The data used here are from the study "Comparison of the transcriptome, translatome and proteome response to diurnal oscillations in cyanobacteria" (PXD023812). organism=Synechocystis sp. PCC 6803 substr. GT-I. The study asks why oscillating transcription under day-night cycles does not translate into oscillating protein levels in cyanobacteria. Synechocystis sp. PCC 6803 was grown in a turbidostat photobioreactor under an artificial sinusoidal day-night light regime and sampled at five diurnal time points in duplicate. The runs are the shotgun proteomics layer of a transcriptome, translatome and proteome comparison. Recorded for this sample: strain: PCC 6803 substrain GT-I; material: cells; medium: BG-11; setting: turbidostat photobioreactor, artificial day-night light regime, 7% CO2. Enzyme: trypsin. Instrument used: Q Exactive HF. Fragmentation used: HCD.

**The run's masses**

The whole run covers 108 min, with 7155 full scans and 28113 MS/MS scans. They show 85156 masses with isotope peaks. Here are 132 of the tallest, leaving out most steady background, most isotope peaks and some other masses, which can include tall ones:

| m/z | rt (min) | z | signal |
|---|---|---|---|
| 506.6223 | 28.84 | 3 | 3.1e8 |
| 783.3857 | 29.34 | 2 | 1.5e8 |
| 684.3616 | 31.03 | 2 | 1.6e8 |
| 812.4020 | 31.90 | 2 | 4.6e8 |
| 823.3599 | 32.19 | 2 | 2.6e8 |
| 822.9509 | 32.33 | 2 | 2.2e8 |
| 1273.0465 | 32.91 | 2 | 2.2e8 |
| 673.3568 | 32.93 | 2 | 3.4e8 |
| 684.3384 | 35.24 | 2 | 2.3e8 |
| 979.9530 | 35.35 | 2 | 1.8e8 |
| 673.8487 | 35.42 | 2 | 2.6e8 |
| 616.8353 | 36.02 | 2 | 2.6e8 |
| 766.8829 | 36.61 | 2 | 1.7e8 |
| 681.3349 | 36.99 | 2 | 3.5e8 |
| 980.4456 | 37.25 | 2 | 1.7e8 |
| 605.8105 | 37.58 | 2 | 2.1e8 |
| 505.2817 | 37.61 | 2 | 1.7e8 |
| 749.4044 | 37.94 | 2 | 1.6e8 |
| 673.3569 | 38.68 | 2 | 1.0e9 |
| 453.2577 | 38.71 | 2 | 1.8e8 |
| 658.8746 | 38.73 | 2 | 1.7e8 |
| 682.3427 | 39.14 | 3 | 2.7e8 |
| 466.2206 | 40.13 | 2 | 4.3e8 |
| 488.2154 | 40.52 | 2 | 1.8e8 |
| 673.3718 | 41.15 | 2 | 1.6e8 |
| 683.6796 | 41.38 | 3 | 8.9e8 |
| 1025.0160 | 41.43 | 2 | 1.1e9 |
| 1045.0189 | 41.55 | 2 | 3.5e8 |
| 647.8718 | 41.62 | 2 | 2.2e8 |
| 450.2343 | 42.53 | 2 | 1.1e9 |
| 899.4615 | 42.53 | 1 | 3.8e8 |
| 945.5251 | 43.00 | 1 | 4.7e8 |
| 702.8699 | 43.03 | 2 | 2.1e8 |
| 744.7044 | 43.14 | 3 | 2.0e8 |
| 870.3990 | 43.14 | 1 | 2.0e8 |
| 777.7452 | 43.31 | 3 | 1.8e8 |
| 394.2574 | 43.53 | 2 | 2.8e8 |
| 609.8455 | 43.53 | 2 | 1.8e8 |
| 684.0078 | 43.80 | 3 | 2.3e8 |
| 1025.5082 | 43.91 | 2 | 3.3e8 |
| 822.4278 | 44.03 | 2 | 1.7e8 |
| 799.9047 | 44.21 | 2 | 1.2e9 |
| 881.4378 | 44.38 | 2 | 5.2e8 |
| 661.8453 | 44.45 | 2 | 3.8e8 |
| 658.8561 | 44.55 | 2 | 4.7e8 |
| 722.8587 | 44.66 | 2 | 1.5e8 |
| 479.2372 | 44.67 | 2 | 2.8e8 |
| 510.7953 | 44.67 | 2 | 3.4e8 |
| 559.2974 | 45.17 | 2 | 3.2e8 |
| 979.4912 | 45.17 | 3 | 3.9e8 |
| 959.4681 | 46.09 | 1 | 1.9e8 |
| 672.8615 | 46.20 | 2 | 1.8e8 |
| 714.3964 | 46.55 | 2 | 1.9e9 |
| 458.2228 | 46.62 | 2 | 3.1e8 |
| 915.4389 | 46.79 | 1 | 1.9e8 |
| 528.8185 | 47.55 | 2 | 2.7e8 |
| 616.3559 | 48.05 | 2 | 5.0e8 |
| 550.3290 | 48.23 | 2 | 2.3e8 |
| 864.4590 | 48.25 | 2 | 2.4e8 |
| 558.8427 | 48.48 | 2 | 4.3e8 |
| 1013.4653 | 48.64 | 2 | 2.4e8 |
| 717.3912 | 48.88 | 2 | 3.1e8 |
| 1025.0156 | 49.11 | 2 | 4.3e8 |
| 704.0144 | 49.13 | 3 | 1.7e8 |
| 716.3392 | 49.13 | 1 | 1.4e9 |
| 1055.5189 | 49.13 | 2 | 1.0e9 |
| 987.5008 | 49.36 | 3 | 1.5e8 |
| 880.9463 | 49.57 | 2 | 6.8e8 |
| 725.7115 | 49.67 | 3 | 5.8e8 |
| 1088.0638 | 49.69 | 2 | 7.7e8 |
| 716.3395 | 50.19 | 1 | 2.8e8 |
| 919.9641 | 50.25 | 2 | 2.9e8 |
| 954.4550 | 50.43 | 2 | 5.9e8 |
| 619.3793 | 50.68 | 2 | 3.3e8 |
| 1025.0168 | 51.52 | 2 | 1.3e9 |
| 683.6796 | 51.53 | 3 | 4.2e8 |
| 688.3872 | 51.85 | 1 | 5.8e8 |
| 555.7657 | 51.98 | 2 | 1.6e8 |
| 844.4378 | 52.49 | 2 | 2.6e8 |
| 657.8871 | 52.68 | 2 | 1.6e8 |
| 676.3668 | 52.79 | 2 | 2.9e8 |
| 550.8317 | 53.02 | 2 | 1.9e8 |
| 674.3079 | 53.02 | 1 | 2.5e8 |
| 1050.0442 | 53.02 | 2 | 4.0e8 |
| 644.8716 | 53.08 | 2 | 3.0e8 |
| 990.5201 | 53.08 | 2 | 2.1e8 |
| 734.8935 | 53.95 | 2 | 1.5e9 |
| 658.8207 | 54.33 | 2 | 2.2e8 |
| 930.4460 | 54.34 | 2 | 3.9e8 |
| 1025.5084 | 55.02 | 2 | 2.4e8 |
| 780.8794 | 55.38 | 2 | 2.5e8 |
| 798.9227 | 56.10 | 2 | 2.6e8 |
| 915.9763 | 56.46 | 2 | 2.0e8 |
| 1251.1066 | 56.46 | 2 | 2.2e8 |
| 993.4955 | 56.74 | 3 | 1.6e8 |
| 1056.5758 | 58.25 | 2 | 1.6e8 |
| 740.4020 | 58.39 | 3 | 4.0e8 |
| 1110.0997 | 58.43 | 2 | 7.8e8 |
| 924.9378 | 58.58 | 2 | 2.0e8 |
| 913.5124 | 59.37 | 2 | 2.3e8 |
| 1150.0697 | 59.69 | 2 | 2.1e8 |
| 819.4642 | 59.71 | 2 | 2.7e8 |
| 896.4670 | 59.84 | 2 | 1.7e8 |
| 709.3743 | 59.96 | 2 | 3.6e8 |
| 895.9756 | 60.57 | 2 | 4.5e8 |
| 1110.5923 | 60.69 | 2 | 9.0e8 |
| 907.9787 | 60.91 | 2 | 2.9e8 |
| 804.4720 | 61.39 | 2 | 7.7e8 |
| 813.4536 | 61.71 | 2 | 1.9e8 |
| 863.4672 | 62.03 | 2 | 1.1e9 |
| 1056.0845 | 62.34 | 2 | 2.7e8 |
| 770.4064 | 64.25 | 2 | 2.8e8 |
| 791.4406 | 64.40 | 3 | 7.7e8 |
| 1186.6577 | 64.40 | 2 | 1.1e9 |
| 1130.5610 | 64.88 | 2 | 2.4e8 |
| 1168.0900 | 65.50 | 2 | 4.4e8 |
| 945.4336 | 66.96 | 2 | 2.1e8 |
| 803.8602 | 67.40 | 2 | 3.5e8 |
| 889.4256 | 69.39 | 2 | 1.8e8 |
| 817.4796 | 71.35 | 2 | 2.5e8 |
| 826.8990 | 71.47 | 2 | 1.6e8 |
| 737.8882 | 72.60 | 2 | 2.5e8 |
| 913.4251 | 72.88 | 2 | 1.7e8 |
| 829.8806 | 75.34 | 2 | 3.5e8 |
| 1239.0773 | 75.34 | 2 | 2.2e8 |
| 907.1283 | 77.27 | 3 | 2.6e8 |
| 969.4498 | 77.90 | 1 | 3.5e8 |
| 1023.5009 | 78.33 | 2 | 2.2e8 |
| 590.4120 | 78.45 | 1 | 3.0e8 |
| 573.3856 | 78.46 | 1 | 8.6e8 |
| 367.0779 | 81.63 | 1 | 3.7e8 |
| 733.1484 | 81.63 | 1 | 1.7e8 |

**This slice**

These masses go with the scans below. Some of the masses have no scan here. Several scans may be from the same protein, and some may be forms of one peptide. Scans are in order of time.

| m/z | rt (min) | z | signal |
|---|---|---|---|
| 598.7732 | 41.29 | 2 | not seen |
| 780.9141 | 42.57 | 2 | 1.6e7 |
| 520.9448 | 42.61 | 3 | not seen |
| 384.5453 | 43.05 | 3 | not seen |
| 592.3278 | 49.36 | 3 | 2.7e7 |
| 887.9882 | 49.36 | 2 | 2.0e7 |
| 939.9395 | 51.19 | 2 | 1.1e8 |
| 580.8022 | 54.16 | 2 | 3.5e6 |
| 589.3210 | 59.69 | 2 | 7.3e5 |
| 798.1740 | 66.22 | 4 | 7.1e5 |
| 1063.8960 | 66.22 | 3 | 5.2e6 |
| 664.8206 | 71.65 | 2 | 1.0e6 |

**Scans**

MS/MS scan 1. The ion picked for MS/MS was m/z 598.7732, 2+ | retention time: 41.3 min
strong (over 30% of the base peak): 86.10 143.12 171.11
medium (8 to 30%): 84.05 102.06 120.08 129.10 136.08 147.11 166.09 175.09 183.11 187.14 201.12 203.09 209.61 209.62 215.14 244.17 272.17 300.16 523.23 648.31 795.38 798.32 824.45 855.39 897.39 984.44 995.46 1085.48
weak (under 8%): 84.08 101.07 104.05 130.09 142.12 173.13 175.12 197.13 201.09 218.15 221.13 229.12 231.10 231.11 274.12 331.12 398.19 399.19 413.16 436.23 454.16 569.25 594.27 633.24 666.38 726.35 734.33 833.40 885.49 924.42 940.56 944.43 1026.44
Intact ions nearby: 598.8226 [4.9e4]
What each peak is:
y1 166.09
y4 523.23
y5 594.27
y7 798.32
y8 897.39
y9 1026.44
b2 171.11
b3 300.16
y7-64 734.33
y8-64 833.40
a2 143.12
internal EV-28 201.12
internal EV 229.12
internal GM(ox)AH 413.16
immonium E-18 84.05
immonium L/I 86.10
immonium E 102.06
immonium M 104.05
immonium F 120.08
immonium Y 136.08
Putative peptide: GLEVGM(ox)AHGYF (prob. 0.99)
Protein: Photosystem I reaction center subunit XI (psaL, P37277)

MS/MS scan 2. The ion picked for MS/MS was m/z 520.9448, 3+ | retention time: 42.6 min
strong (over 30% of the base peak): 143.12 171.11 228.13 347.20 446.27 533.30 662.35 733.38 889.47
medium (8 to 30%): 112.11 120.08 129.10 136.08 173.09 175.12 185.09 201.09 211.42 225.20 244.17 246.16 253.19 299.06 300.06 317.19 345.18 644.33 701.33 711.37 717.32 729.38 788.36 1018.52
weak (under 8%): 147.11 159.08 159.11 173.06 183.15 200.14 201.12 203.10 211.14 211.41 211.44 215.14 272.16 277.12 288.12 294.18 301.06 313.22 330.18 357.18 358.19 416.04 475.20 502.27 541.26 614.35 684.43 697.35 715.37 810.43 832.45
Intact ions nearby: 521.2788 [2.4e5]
What each peak is:
y1 175.12
y2 246.16
y3 347.20
y4 446.27
y5 533.30
y6 662.35
y7 733.38
y8 832.45
y9 889.47
y10 1018.52
b2 171.11
b3 228.13
b8 729.38
y3-17 330.18
y6-18 644.33
y7-18 715.37
y7-18^2 358.19
b8-18 711.37
b9-18 810.43
a2 143.12
a3 200.14
internal TA 173.09
internal TT-18 185.09
internal AE 201.09
internal VT 201.12
internal TT 203.10
internal LT 215.14
internal GLT 272.16
internal TEG 288.12
internal EGVA 357.18
Putative peptide: GLGLTTEGVAESVTAR (prob. 0.99)
Protein: Universal stress protein Sll1654 (sll1654, P72817)

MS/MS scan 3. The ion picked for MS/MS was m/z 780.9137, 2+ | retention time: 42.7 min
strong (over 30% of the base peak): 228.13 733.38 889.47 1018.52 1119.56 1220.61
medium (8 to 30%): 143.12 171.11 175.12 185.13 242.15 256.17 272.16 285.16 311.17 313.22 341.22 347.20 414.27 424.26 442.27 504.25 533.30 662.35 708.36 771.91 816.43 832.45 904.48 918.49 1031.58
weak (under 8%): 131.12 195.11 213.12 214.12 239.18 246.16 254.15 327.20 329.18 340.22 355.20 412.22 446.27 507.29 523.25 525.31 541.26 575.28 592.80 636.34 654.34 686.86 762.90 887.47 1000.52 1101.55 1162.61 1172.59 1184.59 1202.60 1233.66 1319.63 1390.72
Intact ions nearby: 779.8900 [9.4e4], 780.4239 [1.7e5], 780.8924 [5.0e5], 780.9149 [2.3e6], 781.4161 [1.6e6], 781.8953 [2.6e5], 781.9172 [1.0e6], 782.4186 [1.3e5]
Same neutral mass as scan 2, in a different charge state and at about the same time. The peaks in common include scan 2's y3, y4, y5, y6, y7, y8, y9 and y10.
What each peak is:
y1 175.12
y2 246.16
y3 347.20
y4 446.27
y5 533.30
y6 662.35
y7 733.38
y8 832.45
y9 889.47
y10 1018.52
y11 1119.56
y12 1220.61
y14 1390.72
b2 171.11
b3 228.13
b4 341.22
b5 442.27
y11-18 1101.55
y12-18 1202.60
y14-18^2 686.86
b5-18 424.26
b6-18 525.31
b7-18 654.34
a2 143.12
a4 313.22
a5 414.27
precursor-18^2 771.91
internal GLT-18 254.15
internal GLT 272.16
Putative peptide: GLGLTTEGVAESVTAR (prob. 0.99)
Protein: Universal stress protein Sll1654 (sll1654, P72817)

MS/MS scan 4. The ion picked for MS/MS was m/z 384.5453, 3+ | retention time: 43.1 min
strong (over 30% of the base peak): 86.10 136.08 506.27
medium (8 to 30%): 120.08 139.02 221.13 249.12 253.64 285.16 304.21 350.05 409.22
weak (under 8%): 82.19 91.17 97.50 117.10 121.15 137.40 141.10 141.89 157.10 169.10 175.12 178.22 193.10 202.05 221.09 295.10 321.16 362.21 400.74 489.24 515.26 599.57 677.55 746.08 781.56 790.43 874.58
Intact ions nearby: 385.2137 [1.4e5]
What each peak is:
y1 175.12
y3 409.22
y4 506.27
y4^2 253.64
y7 790.43
b2 249.12
b3 362.21
y2-17 321.16
y4-17 489.24
b5-18 515.26
a2 221.13
internal PA-28 141.10
internal PA 169.10
internal IGN 285.16
immonium L/I 86.10
immonium F 120.08
immonium Y 136.08
Putative peptide: TFIGNLPAYR (prob. 0.99)
Protein: Photosystem I reaction center subunit XI (psaL, P37277)

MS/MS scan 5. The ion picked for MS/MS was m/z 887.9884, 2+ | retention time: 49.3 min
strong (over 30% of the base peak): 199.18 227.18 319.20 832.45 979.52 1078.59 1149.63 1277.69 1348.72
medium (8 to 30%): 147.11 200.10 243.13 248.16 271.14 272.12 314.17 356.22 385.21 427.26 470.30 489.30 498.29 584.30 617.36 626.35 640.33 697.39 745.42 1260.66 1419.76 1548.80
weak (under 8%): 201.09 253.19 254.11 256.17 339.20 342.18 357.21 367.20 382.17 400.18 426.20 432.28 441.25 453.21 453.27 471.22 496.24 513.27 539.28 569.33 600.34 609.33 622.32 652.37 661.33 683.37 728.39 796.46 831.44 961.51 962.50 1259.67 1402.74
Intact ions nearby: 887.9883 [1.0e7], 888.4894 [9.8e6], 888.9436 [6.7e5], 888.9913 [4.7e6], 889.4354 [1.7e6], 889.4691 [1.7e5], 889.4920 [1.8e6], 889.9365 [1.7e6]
What each peak is:
y1 147.11
y2 248.16
y3 319.20
y4 432.28
y5 489.30
y6 617.36
y7 745.42
y8 832.45
y9 979.52
y10 1078.59
y11 1149.63
y12 1277.69
y13 1348.72
y14 1419.76
y15 1548.80
b2 227.18
b3 356.22
b4 427.26
b5 498.29
b6 626.35
b7 697.39
b8 796.46
y6-17 600.34
y7-17 728.39
y9-18 961.51
y9-17 962.50
y12-18 1259.67
y12-17 1260.66
y14-17 1402.74
b6-17 609.33
a2 199.18
a5 470.30
internal AQ 200.10
internal EA 201.09
internal LE 243.13
internal EAA-18 254.11
internal AAQ 271.14
internal EAA 272.12
internal LEA 314.17
internal AAQA 342.18
internal LEAA 385.21
internal EAAQ 400.18
Putative peptide: LLEAAQAVFSQQGIATK (prob. 0.99)
Protein: Universal stress protein Sll1654 (sll1654, P72817)

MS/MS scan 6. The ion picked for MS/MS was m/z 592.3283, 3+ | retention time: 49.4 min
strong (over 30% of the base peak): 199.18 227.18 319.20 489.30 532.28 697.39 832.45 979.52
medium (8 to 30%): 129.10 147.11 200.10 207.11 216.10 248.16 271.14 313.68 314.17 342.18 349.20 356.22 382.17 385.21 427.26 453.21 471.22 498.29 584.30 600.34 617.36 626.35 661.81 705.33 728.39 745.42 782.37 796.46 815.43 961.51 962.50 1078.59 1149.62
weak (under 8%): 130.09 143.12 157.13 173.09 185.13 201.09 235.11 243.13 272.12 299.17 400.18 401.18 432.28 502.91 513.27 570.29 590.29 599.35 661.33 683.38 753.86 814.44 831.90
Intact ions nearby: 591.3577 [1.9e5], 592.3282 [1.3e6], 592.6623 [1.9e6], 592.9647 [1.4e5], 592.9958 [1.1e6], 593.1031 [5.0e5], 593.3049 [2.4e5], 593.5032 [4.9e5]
Same neutral mass as scan 5, at another charge and at about the same time. The peaks in common include that scan's y4, y5, y6, y7, y8, y9, y10 and y11.
What each peak is:
y1 147.11
y2 248.16
y3 319.20
y4 432.28
y5 489.30
y6 617.36
y7 745.42
y8 832.45
y9 979.52
y10 1078.59
y11 1149.62
b2 227.18
b3 356.22
b4 427.26
b5 498.29
b6 626.35
b7 697.39
b8 796.46
y1-18 129.10
y1-17 130.09
y6-18 599.35
y6-17 600.34
y7-17 728.39
y8-18 814.44
y8-17 815.43
y9-18 961.51
y9-17 962.50
a2 199.18
internal IA-28 157.13
internal AT 173.09
internal IA 185.13
internal AQ 200.10
internal EA 201.09
internal FS-28 207.11
internal SQ 216.10
internal FS 235.11
internal LE 243.13
internal AAQ 271.14
internal EAA 272.12
internal QAV 299.17
internal AAQA 342.18
internal LEAA 385.21
internal EAAQ 400.18
internal SQQG 401.18
Putative peptide: LLEAAQAVFSQQGIATK (prob. 0.99)
Protein: Universal stress protein Sll1654 (sll1654, P72817)

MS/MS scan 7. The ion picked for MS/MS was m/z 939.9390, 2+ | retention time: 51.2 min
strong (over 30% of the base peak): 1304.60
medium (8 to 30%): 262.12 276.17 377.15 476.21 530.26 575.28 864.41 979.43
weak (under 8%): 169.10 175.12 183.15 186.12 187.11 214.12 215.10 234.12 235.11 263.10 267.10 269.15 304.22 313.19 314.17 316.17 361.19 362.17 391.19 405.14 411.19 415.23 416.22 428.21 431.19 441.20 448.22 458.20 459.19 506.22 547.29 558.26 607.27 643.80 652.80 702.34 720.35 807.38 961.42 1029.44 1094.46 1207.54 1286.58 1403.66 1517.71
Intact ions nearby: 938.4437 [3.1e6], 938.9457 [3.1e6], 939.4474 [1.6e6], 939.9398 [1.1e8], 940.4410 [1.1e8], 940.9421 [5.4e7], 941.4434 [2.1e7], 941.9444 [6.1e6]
What each peak is: none
Putative peptide: unassigned

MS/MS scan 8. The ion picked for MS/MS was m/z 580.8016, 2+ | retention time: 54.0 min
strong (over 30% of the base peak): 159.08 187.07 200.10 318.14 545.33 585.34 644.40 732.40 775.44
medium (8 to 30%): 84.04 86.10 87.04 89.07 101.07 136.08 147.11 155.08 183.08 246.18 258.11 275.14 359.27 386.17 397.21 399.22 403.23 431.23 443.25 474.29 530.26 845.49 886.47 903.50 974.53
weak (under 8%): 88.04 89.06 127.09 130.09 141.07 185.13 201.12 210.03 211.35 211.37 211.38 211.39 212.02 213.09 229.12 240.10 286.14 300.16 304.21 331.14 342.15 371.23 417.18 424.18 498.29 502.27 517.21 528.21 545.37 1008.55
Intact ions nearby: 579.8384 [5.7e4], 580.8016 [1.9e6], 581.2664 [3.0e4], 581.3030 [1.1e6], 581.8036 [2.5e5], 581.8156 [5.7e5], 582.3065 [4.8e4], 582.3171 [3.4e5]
What each peak is:
y1 147.11
y2 246.18
y3 359.27
y4 474.29
y5 545.33
y6 644.40
y7 775.44
y8 903.50
y9 974.53
b2 187.07
b3 258.11
b4 386.17
b5 517.21
y1-17 130.09
y8-17 886.47
y8-18^2 443.25
b3-18 240.10
a1 88.04
a2 159.08
internal AQ 200.10
internal DL-28 201.12
internal DL 229.12
internal VAD 286.14
internal ADL 300.16
internal AQM 331.14
internal VADL 399.22
internal MVAD 417.18
immonium Q-17 84.04
immonium L/I 86.10
immonium Q 101.07
Putative peptide: DAAQMVADLVK (prob. 0.99)
Protein: Universal stress protein Sll1654 (sll1654, P72817)

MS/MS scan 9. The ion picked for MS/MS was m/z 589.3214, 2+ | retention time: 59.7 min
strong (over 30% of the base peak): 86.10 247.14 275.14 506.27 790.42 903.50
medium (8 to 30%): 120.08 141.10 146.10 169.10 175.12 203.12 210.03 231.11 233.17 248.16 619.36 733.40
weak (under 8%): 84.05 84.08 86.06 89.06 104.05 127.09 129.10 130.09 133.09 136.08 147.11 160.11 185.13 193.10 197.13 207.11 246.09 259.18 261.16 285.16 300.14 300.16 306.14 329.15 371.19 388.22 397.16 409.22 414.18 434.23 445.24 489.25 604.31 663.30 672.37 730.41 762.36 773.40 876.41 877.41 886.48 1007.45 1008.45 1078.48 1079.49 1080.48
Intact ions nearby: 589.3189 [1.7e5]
Against scan 4, the neutral mass is about 26.01 Da heavier. The peaks in common include that scan's y1, y3, y4 and y7. Moved by the same mass: scan 4's b2 to 275.14, b3 to 388.22.
What each peak is:
y1 175.12
y3 409.22
y4 506.27
y5 619.36
y6 733.40
y7 790.42
y8 903.50
b2 275.14
b3 388.22
b4 445.24
b6 672.37
y4-17 489.25
y7-17 773.40
y8-17 886.48
a2 247.14
internal PA-28 141.10
internal PA 169.10
internal FI-28 233.17
internal FI 261.16
internal IGN 285.16
immonium L/I 86.10
immonium F 120.08
immonium Y 136.08
Putative peptide: (+26)-TFIGNLPAYR (prob. 0.70)
Protein: Photosystem I reaction center subunit XI (psaL, P37277), if the peptide is right

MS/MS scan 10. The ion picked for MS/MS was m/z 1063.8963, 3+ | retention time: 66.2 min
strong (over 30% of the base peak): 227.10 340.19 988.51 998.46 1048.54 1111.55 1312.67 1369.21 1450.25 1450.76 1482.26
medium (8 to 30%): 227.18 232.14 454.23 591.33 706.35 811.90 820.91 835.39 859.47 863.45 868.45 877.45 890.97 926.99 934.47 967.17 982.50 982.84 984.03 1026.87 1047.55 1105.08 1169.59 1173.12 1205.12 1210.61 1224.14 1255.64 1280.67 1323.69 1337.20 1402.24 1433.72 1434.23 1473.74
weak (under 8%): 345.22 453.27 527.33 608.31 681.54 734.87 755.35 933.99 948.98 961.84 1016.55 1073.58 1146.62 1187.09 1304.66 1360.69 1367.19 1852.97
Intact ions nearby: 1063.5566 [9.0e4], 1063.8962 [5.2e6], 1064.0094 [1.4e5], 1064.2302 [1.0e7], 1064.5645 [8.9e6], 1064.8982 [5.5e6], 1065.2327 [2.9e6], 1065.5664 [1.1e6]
What each peak is:
y2 232.14
y3 345.22
y5 591.33
y6 706.35
y7 835.39
y8 998.46
y9 1111.55
y10 1210.61
y11 1323.69
y15^2 890.97
y18^2 1048.54
y19^2 1105.08
y20^2 1169.59
y21^2 1205.12
y22^2 1255.64
y23^2 1312.67
y24^2 1369.21
y25^2 1433.72
y26^2 1482.26
y26^3 988.51
b2 227.18
b4 453.27
b17^2 933.99
y5-64 527.33
y8-64 934.47
y9-64 1047.55
y10-64 1146.62
y21-64^2 1173.12
y23-64^2 1280.67
y24-64^2 1337.20
y24-17^2 1360.69
y26-64^2 1450.25
y26-17^2 1473.74
internal PE 227.10
internal LPE 340.19
internal PELN 454.23
y25^2+i 1434.23
y26-64^2+i 1450.76
Putative peptide: ILPELNTAEISLDRETALVLYEDM(ox)VLGR (prob. 0.99)
Protein: Pyruvate dehydrogenase E1 component subunit alpha (pdhA, P74490)

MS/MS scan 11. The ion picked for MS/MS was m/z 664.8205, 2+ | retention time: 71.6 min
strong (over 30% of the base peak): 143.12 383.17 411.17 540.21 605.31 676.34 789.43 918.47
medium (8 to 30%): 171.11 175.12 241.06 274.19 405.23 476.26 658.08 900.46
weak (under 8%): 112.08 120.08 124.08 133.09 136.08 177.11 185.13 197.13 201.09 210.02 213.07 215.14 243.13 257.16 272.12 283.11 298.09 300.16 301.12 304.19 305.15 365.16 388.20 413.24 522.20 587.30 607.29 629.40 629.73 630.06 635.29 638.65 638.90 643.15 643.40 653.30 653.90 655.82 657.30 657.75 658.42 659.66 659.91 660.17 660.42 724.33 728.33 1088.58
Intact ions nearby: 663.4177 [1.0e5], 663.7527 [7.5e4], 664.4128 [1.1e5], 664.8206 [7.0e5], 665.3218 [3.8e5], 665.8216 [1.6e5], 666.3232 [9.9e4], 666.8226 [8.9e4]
What each peak is:
y1 175.12
y2 274.19
y3 405.23
y4 476.26
y5 605.31
y6 676.34
y7 789.43
y8 918.47
y10 1088.58
b2 241.06
b3 298.09
b4 411.17
b5 540.21
b6 653.30
b7 724.33
y2-17 257.16
y3-17 388.20
y5-18 587.30
y8-18 900.46
b5-18 522.20
b6-18 635.29
a2 213.07
a4 383.17
precursor-18^2 655.82
internal GI-28 143.12
internal GI 171.11
internal LA 185.13
internal AE 201.09
internal IE-28 215.14
internal IE 243.13
internal AEA 272.12
internal GIE 300.16
internal GIEL 413.24
Putative peptide: C(pyrocam)PGIELAEAMVR (prob. 0.75)
Protein: UDP-N-acetyl-D-mannosaminuronic acid transferase (rffM, P74183), if the peptide is right

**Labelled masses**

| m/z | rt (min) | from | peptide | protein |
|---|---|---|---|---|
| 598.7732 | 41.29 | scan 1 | GLEVGM(ox)AHGYF | psaL |
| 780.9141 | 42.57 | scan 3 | GLGLTTEGVAESVTAR | sll1654 |
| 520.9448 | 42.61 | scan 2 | GLGLTTEGVAESVTAR | sll1654 |
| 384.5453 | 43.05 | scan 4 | TFIGNLPAYR | psaL |
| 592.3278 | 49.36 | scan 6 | LLEAAQAVFSQQGIATK | sll1654 |
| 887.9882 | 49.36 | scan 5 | LLEAAQAVFSQQGIATK | sll1654 |
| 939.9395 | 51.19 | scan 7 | unassigned | - |
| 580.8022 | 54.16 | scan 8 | DAAQMVADLVK | sll1654 |
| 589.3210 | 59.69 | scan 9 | (+26)-TFIGNLPAYR (uncertain) | psaL, if the peptide is right |
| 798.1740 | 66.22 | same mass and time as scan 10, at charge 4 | ILPELNTAEISLDRETALVLYEDM(ox)VLGR | pdhA |
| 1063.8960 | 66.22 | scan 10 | ILPELNTAEISLDRETALVLYEDM(ox)VLGR | pdhA |
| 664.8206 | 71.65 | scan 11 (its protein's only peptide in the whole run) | C(pyrocam)PGIELAEAMVR (uncertain) | rffM, if the peptide is right (rests on one peptide) |

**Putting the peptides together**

- Scans 1 and 4: 2 peptides of Photosystem I reaction center subunit XI (psaL, P37277). These scans cover residues 32-41 and 50-60 of its 157 residues. Scan 9 may belong here too.
- Scans 2, 3, 5, 6 and 8: 3 peptides of Universal stress protein Sll1654 (sll1654, P72817). These scans cover residues 38-48, 83-99 and 129-144 of its 157 residues.